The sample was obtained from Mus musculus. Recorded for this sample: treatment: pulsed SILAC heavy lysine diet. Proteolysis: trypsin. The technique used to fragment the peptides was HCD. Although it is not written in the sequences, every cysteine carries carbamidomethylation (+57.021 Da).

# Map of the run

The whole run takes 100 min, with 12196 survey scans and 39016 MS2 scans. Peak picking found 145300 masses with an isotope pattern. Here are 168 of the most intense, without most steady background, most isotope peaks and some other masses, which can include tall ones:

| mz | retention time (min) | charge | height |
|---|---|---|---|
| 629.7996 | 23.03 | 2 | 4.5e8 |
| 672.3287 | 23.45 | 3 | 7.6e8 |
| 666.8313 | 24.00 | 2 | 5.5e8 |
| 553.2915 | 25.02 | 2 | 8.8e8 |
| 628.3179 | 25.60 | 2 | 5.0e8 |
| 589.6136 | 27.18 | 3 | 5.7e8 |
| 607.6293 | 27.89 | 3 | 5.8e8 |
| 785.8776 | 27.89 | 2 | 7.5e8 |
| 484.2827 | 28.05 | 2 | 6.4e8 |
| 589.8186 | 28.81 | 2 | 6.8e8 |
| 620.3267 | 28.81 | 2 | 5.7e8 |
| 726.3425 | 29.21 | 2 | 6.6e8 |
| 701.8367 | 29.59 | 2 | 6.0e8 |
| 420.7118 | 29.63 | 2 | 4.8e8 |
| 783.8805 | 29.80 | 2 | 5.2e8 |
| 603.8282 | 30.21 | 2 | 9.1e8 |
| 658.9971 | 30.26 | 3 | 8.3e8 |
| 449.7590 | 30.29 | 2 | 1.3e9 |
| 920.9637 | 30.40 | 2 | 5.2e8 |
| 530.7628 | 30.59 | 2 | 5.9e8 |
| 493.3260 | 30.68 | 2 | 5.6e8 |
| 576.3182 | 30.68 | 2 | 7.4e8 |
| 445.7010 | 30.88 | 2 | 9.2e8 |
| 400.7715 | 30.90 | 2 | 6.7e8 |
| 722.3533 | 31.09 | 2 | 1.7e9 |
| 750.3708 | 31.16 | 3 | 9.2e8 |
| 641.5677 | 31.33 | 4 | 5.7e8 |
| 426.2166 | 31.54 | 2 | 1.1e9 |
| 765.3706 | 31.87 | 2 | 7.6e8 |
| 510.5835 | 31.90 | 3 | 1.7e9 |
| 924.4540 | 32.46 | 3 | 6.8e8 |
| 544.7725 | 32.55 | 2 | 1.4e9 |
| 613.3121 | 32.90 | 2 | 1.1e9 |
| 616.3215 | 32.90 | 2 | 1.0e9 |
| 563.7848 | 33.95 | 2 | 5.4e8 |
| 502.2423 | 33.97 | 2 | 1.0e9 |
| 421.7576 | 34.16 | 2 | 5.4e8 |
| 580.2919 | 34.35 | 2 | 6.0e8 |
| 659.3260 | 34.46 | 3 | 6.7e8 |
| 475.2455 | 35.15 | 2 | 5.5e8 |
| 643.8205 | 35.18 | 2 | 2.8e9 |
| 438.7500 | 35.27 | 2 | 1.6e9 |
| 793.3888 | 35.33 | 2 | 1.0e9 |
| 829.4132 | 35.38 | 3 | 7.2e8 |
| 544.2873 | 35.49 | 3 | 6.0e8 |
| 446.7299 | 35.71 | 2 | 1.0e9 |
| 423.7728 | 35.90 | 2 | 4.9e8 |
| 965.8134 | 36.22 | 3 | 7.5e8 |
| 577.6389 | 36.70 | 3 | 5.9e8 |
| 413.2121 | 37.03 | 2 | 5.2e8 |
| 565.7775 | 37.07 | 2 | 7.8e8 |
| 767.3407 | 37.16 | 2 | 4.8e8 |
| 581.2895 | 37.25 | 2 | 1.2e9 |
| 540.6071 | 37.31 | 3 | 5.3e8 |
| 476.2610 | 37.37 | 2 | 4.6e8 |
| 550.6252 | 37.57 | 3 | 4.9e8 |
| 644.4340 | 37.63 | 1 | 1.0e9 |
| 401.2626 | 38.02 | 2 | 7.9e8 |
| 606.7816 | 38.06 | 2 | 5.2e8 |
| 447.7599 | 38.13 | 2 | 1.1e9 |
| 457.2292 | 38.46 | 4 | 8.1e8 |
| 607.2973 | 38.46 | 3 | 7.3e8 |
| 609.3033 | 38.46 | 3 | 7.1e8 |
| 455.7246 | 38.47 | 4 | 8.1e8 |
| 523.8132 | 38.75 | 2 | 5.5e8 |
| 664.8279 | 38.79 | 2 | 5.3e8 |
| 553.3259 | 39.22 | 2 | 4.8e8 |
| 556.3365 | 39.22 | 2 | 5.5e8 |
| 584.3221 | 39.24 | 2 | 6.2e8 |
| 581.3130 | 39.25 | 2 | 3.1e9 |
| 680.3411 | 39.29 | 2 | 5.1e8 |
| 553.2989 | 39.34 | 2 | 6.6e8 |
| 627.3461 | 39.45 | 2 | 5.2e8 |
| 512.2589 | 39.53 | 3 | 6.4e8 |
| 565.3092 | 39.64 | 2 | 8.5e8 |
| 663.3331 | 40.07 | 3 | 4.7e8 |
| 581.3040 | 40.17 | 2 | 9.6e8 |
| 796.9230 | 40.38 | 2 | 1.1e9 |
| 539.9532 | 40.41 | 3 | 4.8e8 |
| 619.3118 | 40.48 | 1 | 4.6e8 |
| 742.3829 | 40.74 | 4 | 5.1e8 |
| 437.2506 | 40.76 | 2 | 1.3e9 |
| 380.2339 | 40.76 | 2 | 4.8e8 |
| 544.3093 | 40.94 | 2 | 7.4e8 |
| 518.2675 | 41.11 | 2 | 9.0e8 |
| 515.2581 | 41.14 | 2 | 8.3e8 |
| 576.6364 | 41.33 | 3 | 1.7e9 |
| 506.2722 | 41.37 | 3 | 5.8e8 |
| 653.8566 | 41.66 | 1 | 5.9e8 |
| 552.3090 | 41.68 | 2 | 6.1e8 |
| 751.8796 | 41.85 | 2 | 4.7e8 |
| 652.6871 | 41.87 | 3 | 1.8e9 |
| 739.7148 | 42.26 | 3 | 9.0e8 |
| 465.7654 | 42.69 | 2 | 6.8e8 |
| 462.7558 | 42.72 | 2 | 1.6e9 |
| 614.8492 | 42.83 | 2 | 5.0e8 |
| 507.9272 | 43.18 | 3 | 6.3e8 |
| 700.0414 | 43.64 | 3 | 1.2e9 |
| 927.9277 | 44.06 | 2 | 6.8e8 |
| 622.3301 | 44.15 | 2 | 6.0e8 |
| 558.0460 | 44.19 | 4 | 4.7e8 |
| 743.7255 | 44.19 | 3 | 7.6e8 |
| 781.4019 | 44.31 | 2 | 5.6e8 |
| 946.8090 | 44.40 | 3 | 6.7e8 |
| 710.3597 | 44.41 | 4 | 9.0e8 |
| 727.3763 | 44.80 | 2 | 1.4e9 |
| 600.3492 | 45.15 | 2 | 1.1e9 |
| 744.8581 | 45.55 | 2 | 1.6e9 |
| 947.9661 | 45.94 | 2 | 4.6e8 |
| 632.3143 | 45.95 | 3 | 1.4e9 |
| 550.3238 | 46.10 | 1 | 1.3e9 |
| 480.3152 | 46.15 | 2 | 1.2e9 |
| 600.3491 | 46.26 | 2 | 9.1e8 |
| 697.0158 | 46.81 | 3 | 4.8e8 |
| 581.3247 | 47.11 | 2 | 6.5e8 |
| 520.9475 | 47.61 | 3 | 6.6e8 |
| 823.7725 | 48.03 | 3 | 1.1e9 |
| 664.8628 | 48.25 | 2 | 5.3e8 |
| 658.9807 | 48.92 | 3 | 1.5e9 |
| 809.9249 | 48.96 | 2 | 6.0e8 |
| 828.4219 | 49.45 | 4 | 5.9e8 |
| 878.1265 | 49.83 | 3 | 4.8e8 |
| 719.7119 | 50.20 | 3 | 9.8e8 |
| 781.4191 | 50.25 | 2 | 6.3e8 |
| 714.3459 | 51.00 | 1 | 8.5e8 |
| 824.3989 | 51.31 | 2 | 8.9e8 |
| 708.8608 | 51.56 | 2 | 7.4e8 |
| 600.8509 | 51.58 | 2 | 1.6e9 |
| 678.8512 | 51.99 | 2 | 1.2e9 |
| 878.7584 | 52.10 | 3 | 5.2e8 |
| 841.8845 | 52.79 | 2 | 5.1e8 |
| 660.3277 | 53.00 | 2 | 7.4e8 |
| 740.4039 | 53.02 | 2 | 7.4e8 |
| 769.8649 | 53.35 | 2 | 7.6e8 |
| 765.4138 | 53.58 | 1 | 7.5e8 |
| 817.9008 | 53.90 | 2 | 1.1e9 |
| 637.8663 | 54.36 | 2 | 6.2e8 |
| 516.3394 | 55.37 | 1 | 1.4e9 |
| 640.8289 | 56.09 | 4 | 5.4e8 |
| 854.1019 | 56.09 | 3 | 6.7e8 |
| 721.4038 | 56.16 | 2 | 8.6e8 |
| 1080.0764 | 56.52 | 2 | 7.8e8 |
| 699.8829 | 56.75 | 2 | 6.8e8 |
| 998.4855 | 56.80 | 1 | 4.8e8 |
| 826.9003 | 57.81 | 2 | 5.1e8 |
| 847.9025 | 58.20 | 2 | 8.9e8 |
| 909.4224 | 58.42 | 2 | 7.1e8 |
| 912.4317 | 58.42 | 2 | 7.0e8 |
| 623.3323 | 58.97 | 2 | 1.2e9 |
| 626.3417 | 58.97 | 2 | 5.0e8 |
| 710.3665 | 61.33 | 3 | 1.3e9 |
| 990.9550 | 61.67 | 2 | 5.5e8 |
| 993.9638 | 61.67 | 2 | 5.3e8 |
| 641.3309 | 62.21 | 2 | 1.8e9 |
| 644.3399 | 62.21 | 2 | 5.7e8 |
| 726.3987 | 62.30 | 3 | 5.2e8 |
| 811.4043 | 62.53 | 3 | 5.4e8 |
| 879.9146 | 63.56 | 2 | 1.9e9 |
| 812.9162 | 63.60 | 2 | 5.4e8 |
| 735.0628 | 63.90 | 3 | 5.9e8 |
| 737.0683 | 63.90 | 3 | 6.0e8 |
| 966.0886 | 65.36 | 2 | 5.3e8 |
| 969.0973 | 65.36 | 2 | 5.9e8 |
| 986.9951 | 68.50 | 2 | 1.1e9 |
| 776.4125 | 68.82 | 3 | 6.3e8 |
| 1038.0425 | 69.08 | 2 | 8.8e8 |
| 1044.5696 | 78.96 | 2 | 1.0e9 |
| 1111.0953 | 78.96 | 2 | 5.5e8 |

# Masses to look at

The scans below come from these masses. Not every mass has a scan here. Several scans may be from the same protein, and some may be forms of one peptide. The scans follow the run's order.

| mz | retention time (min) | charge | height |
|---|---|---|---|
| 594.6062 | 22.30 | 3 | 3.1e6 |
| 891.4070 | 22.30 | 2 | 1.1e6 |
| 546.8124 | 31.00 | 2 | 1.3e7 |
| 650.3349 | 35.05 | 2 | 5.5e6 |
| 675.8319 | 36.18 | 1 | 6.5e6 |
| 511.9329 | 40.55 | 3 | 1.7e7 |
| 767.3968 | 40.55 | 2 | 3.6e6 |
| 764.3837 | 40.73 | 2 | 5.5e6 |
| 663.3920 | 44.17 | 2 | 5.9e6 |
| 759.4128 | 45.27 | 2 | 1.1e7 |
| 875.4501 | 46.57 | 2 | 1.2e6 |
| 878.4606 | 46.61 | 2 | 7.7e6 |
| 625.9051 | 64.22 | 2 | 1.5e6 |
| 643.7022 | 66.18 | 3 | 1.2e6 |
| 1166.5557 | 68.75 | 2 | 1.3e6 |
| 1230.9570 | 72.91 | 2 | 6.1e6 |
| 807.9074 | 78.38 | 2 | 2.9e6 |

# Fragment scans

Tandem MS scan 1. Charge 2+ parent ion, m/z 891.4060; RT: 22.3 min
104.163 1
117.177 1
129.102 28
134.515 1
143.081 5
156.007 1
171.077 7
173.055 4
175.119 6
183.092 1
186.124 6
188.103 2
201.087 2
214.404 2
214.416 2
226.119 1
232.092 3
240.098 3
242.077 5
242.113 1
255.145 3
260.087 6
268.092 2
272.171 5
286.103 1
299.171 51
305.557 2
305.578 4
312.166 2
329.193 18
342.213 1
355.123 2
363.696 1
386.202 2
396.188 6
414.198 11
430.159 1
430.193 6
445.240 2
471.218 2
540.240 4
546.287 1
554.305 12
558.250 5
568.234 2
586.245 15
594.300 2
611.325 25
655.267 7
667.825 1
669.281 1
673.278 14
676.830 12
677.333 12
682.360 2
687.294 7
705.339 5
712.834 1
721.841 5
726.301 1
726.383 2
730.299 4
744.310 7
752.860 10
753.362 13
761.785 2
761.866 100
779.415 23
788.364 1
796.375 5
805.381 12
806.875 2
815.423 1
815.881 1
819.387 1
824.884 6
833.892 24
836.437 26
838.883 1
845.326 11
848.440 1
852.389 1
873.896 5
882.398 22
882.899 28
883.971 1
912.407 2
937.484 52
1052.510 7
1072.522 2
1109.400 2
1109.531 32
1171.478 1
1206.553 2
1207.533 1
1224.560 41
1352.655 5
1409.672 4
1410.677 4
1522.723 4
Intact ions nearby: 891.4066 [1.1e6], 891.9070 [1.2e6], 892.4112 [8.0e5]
Matches: {"DGSP(+15.99)GKDGDTGPAGPQGPR": "90%"}
Source protein: Collagen, type XXII, alpha 1 (Col22a1, E9Q7P1)
Peak annotations: internal-P(+15.99)G-CO 143.081, internal-P(+15.99)G 171.077, b2 173.055, y1 175.119, internal-GK 186.124, internal-SP(+15.99) 201.087, internal-PQ 226.119, a3 232.092, b3-H2O 242.077, y2-NH3 255.145, b3 260.087, y2 272.171, internal-P(+15.99)GK 299.171, y3-NH3 312.166, y3 329.193, b4-H2O 355.123, internal-SP(+15.99)GK 386.202, internal-P(+15.99)GKD 414.198, b5 430.159, internal-P(+15.99)GKDG 471.218, b6-H2O 540.240, y5 554.305, b6 558.250, b13++ 586.245, y6-NH3 594.300, y6 611.325, b7-H2O 655.267, y14-H2O++ 667.825, b7 673.278, y14++ 676.830, y14++ 13C 677.333, y7 682.360, y15++ 705.339, b8 730.299, y16-H2O++ 752.860, y16-H2O++ 13C 753.362, y16++ 761.866, y8 779.415, y17-H2O++ 796.375, y17++ 805.381, y18-H2O++ 824.884, y18++ 833.892, y9 836.437, b9 845.326, precursor-H2O++ 882.398, precursor-NH3++ 882.899, y10 937.484, y11 1052.510, y12 1109.531, b13 1171.478, y13-H2O 1206.553, y13-NH3 1207.533, y13 1224.560, y14 1352.655, y15 1409.672, y15 13C 1410.677, y16 1522.723

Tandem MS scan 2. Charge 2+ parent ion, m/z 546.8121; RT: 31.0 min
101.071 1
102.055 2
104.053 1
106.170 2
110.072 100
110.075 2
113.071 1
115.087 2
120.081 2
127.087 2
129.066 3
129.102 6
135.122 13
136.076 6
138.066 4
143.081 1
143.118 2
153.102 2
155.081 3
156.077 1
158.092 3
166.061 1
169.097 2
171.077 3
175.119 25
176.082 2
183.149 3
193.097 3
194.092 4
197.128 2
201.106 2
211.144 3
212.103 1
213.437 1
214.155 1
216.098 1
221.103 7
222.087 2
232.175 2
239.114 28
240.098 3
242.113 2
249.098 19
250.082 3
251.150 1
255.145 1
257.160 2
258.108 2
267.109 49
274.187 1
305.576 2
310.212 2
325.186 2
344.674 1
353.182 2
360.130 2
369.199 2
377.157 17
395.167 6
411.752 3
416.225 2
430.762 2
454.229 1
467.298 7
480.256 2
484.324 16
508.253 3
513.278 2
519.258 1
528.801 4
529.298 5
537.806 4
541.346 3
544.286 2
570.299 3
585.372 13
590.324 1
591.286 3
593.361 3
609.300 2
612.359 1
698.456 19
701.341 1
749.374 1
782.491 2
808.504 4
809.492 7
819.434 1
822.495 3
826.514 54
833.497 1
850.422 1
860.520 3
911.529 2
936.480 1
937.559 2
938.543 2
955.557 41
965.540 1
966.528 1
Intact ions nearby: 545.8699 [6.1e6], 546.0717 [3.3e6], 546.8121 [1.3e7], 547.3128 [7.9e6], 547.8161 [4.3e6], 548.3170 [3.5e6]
Matches: {"HEQLTPLVR": "99%"}
Source protein: Apolipoprotein A-II (Apoa2, P09813)
Peak annotations: imm Q 101.071, imm E 102.055, imm H 110.072, y1-NH3 158.092, y1 175.119, internal-PL-CO 183.149, internal-PL 211.144, a2 239.114, internal-EQ-H2O 240.098, b2-H2O 249.098, y2-NH3 257.160, internal-EQ 258.108, b2 267.109, y2 274.187, internal-PLV 310.212, b6-H2O++ 344.674, b3-H2O 377.157, b3 395.167, y4-NH3 467.298, a4 480.256, y4 484.324, b4 508.253, precursor-H2O++ 537.806, y5 585.372, b5-H2O 591.286, b5 609.300, y6 698.456, y7-H2O 808.504, y7-NH3 809.492, b7 819.434, y7 826.514, y8 955.557

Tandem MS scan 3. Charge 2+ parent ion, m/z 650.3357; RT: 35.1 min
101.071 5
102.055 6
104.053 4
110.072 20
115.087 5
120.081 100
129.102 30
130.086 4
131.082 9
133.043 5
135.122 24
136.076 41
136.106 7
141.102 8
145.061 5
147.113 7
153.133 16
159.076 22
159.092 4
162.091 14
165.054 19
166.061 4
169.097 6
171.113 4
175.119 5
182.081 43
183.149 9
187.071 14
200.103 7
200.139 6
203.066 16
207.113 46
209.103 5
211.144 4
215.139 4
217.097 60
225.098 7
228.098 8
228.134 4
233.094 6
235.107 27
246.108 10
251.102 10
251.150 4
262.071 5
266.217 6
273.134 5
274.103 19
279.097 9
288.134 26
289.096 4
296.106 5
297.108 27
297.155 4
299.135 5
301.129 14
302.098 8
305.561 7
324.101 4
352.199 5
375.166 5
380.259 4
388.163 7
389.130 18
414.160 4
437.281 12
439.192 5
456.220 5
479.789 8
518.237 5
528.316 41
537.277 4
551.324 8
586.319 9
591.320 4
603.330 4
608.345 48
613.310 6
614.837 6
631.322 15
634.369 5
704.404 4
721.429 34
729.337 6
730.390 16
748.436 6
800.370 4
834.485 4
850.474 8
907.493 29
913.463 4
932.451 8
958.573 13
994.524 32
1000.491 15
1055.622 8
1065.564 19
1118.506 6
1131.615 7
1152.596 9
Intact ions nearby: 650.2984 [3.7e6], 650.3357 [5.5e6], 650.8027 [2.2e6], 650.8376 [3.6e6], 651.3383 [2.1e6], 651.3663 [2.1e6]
Matches: {"FSASGELGNGNIK(+6.02)": "99%"}
Source protein: Proliferating cell nuclear antigen (Pcna, P17918)
Peak annotations: imm E 102.055, imm F 120.081, y1-H2O 135.122, y1-NH3 136.106, y1 153.133, a2 207.113, b2-H2O 217.097, internal-SAS-H2O 228.098, b2 235.107, internal-SAS 246.108, y2 266.217, internal-SGE 274.103, b3-H2O 288.134, b4-H2O 375.166, y3 380.259, y4 437.281, y5 551.324, y6-NH3 591.320, y6 608.345, y7-NH3 704.404, y7 721.429, y8 850.474, y9 907.493, y10 994.524, y11 1065.564, y12 1152.596

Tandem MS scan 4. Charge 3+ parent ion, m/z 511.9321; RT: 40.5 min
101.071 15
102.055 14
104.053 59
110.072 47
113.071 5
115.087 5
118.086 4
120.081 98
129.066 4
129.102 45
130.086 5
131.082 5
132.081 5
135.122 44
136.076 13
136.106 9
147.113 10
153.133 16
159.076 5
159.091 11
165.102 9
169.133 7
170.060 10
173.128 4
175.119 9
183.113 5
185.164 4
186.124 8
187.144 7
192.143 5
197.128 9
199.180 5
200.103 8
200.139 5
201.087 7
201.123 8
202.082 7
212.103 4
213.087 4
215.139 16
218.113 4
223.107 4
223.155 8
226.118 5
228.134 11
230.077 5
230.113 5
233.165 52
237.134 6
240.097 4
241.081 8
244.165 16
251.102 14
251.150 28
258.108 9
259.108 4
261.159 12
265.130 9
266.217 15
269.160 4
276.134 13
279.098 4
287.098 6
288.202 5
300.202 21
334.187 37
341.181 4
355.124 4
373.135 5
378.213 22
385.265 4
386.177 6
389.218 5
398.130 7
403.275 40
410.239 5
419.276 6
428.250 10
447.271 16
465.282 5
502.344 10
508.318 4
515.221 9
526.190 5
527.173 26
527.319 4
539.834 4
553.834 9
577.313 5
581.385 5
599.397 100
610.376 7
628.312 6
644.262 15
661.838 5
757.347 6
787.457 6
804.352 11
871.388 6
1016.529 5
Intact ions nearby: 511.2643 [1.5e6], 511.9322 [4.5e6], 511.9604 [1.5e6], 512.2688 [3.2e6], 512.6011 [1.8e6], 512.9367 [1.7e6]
Matches: {"LFQEDNGMPVHLK(+6.02)": "99%"}
Source protein: Cytochrome c oxidase subunit 7A2, mitochondrial (Cox7a2, P48771)
Peak annotations: imm Q 101.071, imm E 102.055, imm M 104.053, imm H 110.072, imm F 120.081, y1-H2O 135.122, y1-NH3 136.106, y1 153.133, internal-PV-CO 169.133, internal-PV 197.128, internal-DN-CO 202.082, internal-HL-CO 223.155, internal-DN 230.077, internal-QE-CO 230.113, a2 233.165, internal-VH 237.134, internal-QE-H2O 240.097, internal-HL 251.150, internal-QE 258.108, b2 261.159, y2 266.217, internal-FQ 276.134, internal-DNG 287.098, y5++ 300.202, internal-PVH 334.187, internal-QED-H2O 355.124, internal-QED 373.135, y3-H2O 385.265, b3 389.218, y3 403.275, internal-PVHL 447.271, y4 502.344, y5 599.397, y11-H2O++ 628.312, y7 787.457, b7 804.352, y9 1016.529

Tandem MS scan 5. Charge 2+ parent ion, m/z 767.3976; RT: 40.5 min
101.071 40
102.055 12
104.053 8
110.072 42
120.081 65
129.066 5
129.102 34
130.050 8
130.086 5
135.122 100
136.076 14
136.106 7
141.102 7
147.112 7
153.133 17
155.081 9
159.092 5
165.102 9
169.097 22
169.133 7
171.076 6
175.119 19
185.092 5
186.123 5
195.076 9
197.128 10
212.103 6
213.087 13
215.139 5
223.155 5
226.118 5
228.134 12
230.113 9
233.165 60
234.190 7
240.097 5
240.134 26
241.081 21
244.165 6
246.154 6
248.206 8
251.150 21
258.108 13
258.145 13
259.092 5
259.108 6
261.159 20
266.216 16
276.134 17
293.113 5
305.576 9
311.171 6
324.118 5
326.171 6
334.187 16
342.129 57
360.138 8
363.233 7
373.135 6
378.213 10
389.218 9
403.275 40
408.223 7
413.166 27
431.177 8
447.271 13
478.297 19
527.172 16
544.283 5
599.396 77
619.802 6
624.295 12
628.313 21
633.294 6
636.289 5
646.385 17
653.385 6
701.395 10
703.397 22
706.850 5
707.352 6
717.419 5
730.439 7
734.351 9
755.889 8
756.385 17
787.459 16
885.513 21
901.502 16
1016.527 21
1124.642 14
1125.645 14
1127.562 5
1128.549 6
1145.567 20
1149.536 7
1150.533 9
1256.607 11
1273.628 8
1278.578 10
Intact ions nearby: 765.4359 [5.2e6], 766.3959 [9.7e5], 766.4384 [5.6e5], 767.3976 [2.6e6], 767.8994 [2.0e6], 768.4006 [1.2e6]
Same neutral mass as scan 4, at another charge and at about the same time. Shared peaks include scan 4's b2, b3, y1, y2, y3, y5, y7 and y9.
Matches: {"LFQEDNGMPVHLK(+6.02)": "99%"}
Source protein: Cytochrome c oxidase subunit 7A2, mitochondrial (Cox7a2, P48771)
Peak annotations: imm Q 101.071, imm E 102.055, imm M 104.053, imm H 110.072, imm F 120.081, y1-H2O 135.122, y1-NH3 136.106, y1 153.133, a2 233.165, y2-H2O 248.206, b2 261.159, y2 266.216, internal-PVH 334.187, internal-QED 373.135, b3 389.218, y3 403.275, internal-PVHL 447.271, y5 599.396, y11-H2O++ 628.313, b5 633.294, y6 730.439, y7 787.459, y8 901.502, y9 1016.527, y10-H2O 1127.562, y10-NH3 1128.549, y10 1145.567, y11-NH3 1256.607, y11 1273.628

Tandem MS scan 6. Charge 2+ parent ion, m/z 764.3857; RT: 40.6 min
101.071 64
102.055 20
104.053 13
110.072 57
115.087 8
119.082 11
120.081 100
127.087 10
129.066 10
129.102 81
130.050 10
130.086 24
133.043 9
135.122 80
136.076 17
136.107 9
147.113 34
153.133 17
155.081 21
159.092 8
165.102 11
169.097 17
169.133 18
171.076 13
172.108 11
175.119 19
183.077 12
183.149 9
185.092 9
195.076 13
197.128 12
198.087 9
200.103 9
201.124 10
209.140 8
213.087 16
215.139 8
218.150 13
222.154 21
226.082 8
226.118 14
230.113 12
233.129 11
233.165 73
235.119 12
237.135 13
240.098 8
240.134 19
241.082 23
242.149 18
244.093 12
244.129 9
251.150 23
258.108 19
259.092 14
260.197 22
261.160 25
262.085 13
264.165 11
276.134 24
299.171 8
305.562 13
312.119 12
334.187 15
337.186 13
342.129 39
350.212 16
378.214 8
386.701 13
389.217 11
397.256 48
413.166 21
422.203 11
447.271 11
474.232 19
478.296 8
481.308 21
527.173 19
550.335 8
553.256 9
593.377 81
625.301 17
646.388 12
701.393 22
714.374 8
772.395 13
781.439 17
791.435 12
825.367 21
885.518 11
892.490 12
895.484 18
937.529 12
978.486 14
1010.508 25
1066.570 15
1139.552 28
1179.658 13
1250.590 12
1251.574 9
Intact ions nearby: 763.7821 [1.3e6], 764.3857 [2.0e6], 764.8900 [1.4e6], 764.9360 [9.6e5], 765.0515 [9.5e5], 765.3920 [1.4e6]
Relative to scan 4, this peptide measures about 6.02 Da lighter. The peaks in common include scan 4's b2 and b3. Moved by the same mass: that scan's y1 to 147.113, y2 to 260.197, y3 to 397.256, y5 to 593.377, y7 to 781.439.
Matches: {"LFQEDNGMPVHLK": "99%"}
Source protein: Cytochrome c oxidase subunit 7A2, mitochondrial (Cox7a2, P48771)
Peak annotations: imm Q 101.071, imm E 102.055, imm M 104.053, imm H 110.072, imm F 120.081, y1-H2O 129.102, y1-NH3 130.086, y1 147.113, a2 233.165, y2 260.197, b2 261.160, internal-PVH 334.187, b3 389.217, y3 397.256, internal-PVHL 447.271, y5 593.377, y11-H2O++ 625.301, y7 781.439, y8 895.484, y9 1010.508, y10 1139.552, y11-NH3 1250.590

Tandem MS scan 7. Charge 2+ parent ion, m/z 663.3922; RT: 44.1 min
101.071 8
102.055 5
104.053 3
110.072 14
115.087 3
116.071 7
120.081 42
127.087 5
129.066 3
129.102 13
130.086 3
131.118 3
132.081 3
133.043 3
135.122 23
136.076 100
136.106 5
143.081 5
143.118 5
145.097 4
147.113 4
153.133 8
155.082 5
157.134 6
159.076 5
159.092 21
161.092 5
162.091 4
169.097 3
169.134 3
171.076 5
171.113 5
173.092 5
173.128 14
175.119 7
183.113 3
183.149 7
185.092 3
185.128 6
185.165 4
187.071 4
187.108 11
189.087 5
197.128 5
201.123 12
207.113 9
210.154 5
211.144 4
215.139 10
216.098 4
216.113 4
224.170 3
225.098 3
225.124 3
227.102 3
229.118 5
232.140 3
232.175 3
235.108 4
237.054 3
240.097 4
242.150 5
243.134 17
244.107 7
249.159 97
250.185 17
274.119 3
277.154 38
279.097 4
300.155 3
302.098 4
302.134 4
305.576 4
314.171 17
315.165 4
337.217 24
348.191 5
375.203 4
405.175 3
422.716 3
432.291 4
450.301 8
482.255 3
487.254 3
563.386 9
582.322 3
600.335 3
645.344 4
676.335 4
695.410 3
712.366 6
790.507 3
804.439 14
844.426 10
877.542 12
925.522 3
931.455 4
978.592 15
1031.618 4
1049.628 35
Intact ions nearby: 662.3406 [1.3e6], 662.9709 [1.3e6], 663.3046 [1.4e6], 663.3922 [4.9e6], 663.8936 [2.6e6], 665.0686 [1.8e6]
Matches: {"YLATSQVLLSPK(+6.02)": "99%"}
Source protein: Immunoglobulin heavy constant mu (Ighm, P01872)
Peak annotations: imm Q 101.071, y1-H2O 135.122, imm Y 136.076, y1-NH3 136.106, internal-AT-CO 145.097, y1 153.133, internal-AT-H2O 155.082, internal-LA-CO 157.134, internal-TS-CO 161.092, internal-TS-H2O 171.076, internal-AT 173.092, internal-LS-CO 173.128, internal-LS-H2O 183.113, internal-SP 185.092, internal-LA 185.128, internal-TS 189.087, internal-LS 201.123, internal-SQ 216.098, y2-H2O 232.175, a2 249.159, y2 250.185, b2 277.154, internal-SQV 315.165, y3 337.217, b3 348.191, y4-H2O 432.291, y4 450.301, y5 563.386, y7 790.507, y8 877.542, y9 978.592, y10-H2O 1031.618, y10 1049.628

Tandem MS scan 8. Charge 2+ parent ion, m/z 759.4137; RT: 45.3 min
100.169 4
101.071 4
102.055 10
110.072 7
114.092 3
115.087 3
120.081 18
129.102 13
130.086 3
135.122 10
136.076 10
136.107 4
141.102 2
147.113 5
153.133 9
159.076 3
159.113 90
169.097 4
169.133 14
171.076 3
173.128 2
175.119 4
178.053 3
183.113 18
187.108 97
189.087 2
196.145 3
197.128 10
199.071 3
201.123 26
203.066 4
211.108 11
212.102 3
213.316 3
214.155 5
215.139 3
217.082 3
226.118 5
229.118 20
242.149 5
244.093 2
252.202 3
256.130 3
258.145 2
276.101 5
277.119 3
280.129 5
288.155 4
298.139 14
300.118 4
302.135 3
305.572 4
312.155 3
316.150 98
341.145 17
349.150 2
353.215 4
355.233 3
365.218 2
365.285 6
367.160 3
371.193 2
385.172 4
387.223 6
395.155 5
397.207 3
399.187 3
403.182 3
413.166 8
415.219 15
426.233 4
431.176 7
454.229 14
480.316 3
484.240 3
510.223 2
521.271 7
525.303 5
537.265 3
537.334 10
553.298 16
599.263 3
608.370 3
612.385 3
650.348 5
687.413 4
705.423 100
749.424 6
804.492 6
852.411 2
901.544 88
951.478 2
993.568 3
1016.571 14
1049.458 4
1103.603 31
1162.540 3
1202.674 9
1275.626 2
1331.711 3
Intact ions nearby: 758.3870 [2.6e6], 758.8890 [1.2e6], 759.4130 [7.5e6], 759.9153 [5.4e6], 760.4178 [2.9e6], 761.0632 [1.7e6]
Matches: {"SVEVSDPVPAGDLVK(+6.02)": "99%"}
Source protein: Protein-glutamine gamma-glutamyltransferase 2 (Tgm2, P21981)
Peak annotations: imm E 102.055, y1-H2O 135.122, y1-NH3 136.107, y1 153.133, a2 159.113, b2-H2O 169.097, internal-PV-CO 169.133, b2 187.108, internal-PV 197.128, internal-VE-CO 201.123, internal-SD 203.066, internal-VE-H2O 211.108, internal-PAG 226.118, internal-VE 229.118, internal-AGD 244.093, y2 252.202, a3 288.155, b3-H2O 298.139, internal-SDP 300.118, internal-VSD 302.135, internal-DPV 312.155, b3 316.150, internal-PAGD 341.145, y7++ 353.215, internal-PVPA 365.218, y3 365.285, a4 387.223, b4-H2O 397.207, internal-VSDP 399.187, b4 415.219, internal-EVSD 431.176, internal-PAGDL 454.229, y4 480.316, b5-H2O 484.240, internal-PVPAGD 537.265, y5 537.334, internal-PAGDLV 553.298, b6-H2O 599.263, y6 608.370, y7-H2O 687.413, y7 705.423, y8 804.492, y9 901.544, y10 1016.571, y11 1103.603, y12 1202.674, y13 1331.711

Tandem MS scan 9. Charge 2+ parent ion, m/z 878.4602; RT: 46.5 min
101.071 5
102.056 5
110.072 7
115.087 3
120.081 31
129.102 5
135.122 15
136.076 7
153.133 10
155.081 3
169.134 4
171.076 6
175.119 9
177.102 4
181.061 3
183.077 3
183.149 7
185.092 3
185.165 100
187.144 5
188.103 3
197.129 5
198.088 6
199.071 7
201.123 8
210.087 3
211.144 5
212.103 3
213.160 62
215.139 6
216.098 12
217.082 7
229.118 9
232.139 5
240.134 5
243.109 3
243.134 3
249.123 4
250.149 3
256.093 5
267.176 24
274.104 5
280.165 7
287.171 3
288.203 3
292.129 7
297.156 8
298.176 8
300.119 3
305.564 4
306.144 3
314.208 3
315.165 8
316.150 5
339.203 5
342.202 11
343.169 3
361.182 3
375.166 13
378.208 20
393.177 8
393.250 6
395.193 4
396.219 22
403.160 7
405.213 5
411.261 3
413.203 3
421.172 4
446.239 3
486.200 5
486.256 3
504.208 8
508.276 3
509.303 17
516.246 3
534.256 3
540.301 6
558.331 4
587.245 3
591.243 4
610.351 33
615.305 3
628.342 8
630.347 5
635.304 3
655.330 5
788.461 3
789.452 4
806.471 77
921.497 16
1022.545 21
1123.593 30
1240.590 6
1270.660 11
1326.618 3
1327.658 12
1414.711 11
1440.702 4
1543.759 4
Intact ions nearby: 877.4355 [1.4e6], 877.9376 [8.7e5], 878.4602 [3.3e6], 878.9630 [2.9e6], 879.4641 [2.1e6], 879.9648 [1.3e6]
Matches: {"LVESGFTTDPVTIENK(+6.02)": "99%"}
Source protein: Immunoglobulin heavy constant mu (Ighm, P01872)
Peak annotations: imm E 102.056, imm F 120.081, y1-H2O 135.122, y1 153.133, internal-PV-CO 169.134, a2 185.165, internal-TI-CO 187.144, internal-PV 197.129, internal-ES-H2O 199.071, internal-VT 201.123, b2 213.160, internal-TI 215.139, internal-ES 217.082, internal-VE 229.118, internal-IE 243.134, internal-FT 249.123, y2-NH3 250.149, internal-ESG-H2O 256.093, y2 267.176, internal-ESG 274.104, internal-PVT-H2O 280.165, internal-SGF 292.129, internal-PVT 298.176, internal-GFT 306.144, a3 314.208, internal-VES 316.150, b3 342.202, y3-H2O 378.208, internal-SGFT 393.177, y3 396.219, internal-PVTI 411.261, internal-TDPV 413.203, internal-ESGF 421.172, b5 486.256, y4 509.303, internal-PVTIE 540.301, y5 610.351, y7-H2O 788.461, y7-NH3 789.452, y7 806.471, y8 921.497, y9 1022.545, y10 1123.593, y11 1270.660, y13 1414.711, y14 1543.759

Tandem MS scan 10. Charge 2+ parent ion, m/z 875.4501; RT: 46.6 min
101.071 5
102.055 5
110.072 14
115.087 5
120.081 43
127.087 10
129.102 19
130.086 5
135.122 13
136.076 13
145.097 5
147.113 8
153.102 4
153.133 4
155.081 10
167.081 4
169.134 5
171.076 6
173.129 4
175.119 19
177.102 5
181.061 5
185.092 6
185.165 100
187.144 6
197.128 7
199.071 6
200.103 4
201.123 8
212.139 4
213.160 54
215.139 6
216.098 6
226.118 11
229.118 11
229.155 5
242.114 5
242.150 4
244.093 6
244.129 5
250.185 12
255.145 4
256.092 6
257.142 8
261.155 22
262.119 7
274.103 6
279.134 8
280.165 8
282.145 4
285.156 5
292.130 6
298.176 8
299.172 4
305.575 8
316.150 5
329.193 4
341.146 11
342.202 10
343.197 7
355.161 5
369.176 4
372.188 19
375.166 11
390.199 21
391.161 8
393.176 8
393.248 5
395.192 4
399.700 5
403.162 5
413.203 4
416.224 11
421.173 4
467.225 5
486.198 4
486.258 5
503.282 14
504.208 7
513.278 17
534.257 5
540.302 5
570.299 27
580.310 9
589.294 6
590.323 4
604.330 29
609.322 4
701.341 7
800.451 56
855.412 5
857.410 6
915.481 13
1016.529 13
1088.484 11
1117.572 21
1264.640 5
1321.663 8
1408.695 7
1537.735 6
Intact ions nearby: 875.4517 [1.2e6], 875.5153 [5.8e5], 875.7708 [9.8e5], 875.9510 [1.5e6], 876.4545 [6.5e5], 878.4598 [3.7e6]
Compared with scan 9, the neutral mass is about 6.02 Da lighter. Shared peaks include that scan's b2, b3 and b5. Moved by the same mass: that scan's y1 to 147.113, y2 to 261.155, y3 to 390.199, y4 to 503.282, y5 to 604.330.
Matches: {"LVESGFTTDPVTIENK": "99%"}
Source protein: Immunoglobulin heavy constant mu (Ighm, P01872)
Peak annotations: imm E 102.055, imm F 120.081, y1-H2O 129.102, y1-NH3 130.086, y1 147.113, internal-PV-CO 169.134, internal-VT-CO 173.129, a2 185.165, internal-TI-CO 187.144, internal-PV 197.128, internal-VT 201.123, b2 213.160, internal-TI 215.139, internal-EN-CO 216.098, internal-VE 229.118, internal-EN 244.093, y2-NH3 244.129, internal-ESG-H2O 256.092, y2 261.155, internal-ESG 274.103, internal-PVT-H2O 280.165, internal-SGF 292.130, internal-PVT 298.176, internal-VES 316.150, b3 342.202, y3-H2O 372.188, y3 390.199, internal-SGFT 393.176, internal-TDPV 413.203, internal-ESGF 421.173, b5 486.258, y4 503.282, internal-PVTIE 540.302, y5 604.330, y7 800.451, y8 915.481, y9 1016.529, y10 1117.572, y11 1264.640, y12 1321.663, y13 1408.695, y14 1537.735

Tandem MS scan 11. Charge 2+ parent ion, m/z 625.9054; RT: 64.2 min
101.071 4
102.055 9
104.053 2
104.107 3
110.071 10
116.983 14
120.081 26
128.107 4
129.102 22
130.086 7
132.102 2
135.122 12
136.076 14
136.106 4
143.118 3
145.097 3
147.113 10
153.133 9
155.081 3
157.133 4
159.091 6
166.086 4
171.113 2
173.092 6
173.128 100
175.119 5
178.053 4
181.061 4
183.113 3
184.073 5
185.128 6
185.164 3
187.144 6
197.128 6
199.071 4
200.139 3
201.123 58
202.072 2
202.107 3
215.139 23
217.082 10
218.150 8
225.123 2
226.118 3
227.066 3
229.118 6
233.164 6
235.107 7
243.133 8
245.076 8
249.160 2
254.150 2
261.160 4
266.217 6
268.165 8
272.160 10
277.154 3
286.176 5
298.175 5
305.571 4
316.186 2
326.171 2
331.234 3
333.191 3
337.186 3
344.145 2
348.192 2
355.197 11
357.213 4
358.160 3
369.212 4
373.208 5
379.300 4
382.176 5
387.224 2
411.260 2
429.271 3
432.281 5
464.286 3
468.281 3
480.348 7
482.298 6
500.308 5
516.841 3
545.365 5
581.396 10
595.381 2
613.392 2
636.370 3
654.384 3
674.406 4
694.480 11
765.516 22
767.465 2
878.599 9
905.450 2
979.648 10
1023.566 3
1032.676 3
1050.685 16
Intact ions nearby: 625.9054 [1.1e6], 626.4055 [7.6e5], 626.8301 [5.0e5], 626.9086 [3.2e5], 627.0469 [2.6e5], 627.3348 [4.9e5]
Matches: {"SIATLAITTLLK(+6.02)": "99%"}
Source protein: Coatomer subunit gamma-1 (Copg1, Q9QZE5) (or a close relative)
Peak annotations: y1-H2O 135.122, y1-NH3 136.106, internal-AT-CO 145.097, y1 153.133, internal-AT-H2O 155.081, internal-IA-CO 157.133, internal-AT 173.092, a2 173.128, b2-H2O 183.113, internal-IA 185.128, internal-TL-CO 187.144, internal-TL-H2O 197.128, b2 201.123, internal-TL 215.139, b3-H2O 254.150, y2 266.217, internal-IAT-H2O 268.165, b3 272.160, internal-IAT 286.176, internal-ITT-H2O 298.175, internal-ITT 316.186, b4-H2O 355.197, internal-ATLA 357.213, b4 373.208, y3 379.300, internal-AITT 387.224, internal-ITTL 429.271, b5-H2O 468.281, y4 480.348, y10-H2O++ 516.841, y5 581.396, y6 694.480, y7 765.516, y8 878.599, y9 979.648, y10-H2O 1032.676, y10 1050.685

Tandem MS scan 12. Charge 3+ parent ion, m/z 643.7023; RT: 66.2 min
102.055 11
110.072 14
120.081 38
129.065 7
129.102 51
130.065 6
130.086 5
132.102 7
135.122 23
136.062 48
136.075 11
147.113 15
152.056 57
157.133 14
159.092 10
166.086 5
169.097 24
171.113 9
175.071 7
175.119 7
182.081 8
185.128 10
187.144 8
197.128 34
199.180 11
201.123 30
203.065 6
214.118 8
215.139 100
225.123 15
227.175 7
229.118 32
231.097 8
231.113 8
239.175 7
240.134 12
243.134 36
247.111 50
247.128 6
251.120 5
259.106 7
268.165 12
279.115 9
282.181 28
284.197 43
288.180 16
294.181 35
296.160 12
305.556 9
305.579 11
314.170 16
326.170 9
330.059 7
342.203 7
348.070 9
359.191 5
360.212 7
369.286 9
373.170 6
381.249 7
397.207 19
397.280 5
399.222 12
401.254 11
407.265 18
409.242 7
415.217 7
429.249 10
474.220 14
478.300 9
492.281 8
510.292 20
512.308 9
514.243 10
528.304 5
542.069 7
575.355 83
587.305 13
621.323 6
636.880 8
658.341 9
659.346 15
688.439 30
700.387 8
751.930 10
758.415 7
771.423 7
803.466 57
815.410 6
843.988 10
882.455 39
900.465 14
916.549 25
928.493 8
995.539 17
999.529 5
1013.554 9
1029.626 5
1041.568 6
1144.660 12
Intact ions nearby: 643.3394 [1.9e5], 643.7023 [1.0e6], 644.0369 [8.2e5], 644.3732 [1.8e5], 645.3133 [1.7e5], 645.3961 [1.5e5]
Matches: {"ELALTEKDIIDLPALFK": "99%"}
Source protein: Protein-arginine deiminase type-2 (Padi2, Q08642)
Peak annotations: a1 102.055, imm F 120.081, y1-H2O 129.102, y1-NH3 130.086, y1 147.113, internal-LA-CO 157.133, internal-PA 169.097, internal-LA 185.128, internal-II-CO 199.180, internal-DI-CO 201.123, a2 215.139, b2-H2O 225.123, internal-II 227.175, internal-DI 229.118, internal-TE 231.097, b2 243.134, internal-LPA 282.181, y5++ 288.180, y2 294.181, b3-H2O 296.160, b3 314.170, internal-DLP 326.170, internal-DII 342.203, internal-TEK 359.191, internal-EKD 373.170, internal-DLPA 397.207, y3 407.265, b4-H2O 409.242, internal-ALTE 415.217, internal-PALF 429.249, internal-TEKD 474.220, y4 478.300, b5-H2O 510.292, b5 528.304, y5 575.355, y11++ 636.880, y6 688.439, y13++ 751.930, y7 803.466, y15++ 843.988, b8-H2O 882.455, b8 900.465, y8 916.549, b9-H2O 995.539, b9 1013.554, y9 1029.626, y10 1144.660

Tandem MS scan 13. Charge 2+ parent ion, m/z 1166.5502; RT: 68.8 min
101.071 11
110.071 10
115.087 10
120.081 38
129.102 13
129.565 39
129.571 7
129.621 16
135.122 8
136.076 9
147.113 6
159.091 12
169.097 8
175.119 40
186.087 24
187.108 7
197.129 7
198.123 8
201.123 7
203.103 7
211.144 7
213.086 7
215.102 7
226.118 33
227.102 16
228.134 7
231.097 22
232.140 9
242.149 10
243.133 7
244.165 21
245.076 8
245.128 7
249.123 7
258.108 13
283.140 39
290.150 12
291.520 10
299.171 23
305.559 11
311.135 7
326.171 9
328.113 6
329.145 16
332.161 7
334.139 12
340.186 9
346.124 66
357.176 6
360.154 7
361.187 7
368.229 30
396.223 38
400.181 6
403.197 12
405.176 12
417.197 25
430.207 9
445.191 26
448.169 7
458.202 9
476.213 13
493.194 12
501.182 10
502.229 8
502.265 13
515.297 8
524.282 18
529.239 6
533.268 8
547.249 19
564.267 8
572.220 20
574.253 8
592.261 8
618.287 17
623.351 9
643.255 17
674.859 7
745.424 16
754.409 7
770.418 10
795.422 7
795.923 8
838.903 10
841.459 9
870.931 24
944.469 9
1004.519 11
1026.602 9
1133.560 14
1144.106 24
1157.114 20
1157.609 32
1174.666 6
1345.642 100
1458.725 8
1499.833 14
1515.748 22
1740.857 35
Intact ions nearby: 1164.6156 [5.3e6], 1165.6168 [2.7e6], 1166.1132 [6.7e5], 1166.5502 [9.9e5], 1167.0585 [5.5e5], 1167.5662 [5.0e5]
Matches: {"TEDVFPQGLPDEYAFVTTFR": "90%"}
Source protein: Collagen, type XXII, alpha 1 (Col22a1, E9Q7P1)
Peak annotations: imm Q 101.071, imm F 120.081, imm Y 136.076, y1 175.119, a2 203.103, b2-H2O 213.086, b2 231.097, internal-PQG 283.140, internal-QGL 299.171, internal-LPD 326.171, b3-H2O 328.113, b3 346.124, internal-PQGL 396.223, a4 417.197, internal-FPQG 430.207, b4 445.191, y4 524.282, a5 564.267, b5-H2O 574.253, b5 592.261, y5 623.351, y6 770.418, y7 841.459, y15++ 870.931, y16++ 944.469, y8 1004.519, y9 1133.560, y11 1345.642, y12 1458.725, y13 1515.748, y15 1740.857

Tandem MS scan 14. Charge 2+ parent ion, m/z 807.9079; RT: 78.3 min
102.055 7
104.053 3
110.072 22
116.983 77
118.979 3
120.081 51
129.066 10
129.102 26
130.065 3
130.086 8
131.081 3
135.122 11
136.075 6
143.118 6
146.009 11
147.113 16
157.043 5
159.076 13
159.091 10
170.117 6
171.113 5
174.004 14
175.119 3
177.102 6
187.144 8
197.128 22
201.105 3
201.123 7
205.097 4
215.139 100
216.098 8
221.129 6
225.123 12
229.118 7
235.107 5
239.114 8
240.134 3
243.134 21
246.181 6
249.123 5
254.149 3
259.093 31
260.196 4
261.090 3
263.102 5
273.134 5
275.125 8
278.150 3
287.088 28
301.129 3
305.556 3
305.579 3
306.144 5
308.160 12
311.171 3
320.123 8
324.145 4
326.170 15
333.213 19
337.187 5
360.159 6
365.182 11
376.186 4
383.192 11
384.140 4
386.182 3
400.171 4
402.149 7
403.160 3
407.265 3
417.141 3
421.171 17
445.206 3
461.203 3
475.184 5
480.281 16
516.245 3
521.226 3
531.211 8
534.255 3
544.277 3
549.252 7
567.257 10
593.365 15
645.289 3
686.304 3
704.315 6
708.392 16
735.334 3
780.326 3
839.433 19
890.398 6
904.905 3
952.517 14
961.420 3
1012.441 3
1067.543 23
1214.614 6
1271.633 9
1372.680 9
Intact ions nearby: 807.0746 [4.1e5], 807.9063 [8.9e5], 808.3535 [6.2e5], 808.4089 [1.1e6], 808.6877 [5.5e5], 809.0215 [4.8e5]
Matches: {"EITGFDLMDLFSVK": "99%"}
Source protein: Collagen, type XXII, alpha 1 (Col22a1, E9Q7P1)
Peak annotations: a1 102.055, imm M 104.053, imm F 120.081, y1-H2O 129.102, y1-NH3 130.086, y1 147.113, a2 215.139, b2-H2O 225.123, b2 243.134, y2 246.181, internal-TGF 306.144, internal-GFD 320.123, b3-H2O 326.170, y3 333.213, internal-DLM 360.159, internal-FDL 376.186, b4-H2O 383.192, internal-TGFD 421.171, internal-DLMD 475.184, y4 480.281, y5 593.365, b6-H2O 645.289, y6 708.392, y7 839.433, y8 952.517, y9 1067.543, y10 1214.614, y11 1271.633, y12 1372.680

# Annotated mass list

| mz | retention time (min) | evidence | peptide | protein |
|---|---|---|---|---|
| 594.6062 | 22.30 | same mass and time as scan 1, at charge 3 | DGSP(+15.99)GKDGDTGPAGPQGPR | Col22a1 |
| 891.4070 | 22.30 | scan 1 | DGSP(+15.99)GKDGDTGPAGPQGPR | Col22a1 |
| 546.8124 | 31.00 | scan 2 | HEQLTPLVR | Apoa2 |
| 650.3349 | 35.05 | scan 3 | FSASGELGNGNIK(+6.02) | Pcna |
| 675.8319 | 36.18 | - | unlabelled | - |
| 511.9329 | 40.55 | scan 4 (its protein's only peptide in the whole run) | LFQEDNGMPVHLK(+6.02) | Cox7a2 (rests on one peptide) |
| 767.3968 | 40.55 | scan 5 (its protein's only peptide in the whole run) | LFQEDNGMPVHLK(+6.02) | Cox7a2 (rests on one peptide) |
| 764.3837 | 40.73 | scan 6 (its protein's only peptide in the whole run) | LFQEDNGMPVHLK | Cox7a2 (rests on one peptide) |
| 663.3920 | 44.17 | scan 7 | YLATSQVLLSPK(+6.02) | Ighm |
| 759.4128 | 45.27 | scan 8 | SVEVSDPVPAGDLVK(+6.02) | Tgm2 |
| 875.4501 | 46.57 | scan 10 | LVESGFTTDPVTIENK | Ighm |
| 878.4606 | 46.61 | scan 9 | LVESGFTTDPVTIENK(+6.02) | Ighm |
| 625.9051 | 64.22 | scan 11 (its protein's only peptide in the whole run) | SIATLAITTLLK(+6.02) | Copg1 (or a close relative) (rests on one peptide) |
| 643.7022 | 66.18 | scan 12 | ELALTEKDIIDLPALFK | Padi2 |
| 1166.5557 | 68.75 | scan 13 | TEDVFPQGLPDEYAFVTTFR | Col22a1 |
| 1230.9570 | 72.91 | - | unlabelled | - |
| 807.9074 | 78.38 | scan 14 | EITGFDLMDLFSVK | Col22a1 |

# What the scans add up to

- Scans 1, 13 and 14: 3 peptides of Collagen, type XXII, alpha 1 (Col22a1, E9Q7P1). These scans cover residues 251-264, 290-309 and 1289-1307 of its 1613 residues.
- Scans 7, 9 and 10: 2 peptides of Immunoglobulin heavy constant mu (Ighm, P01872). These scans cover residues 65-76 and 155-170 of its 454 residues.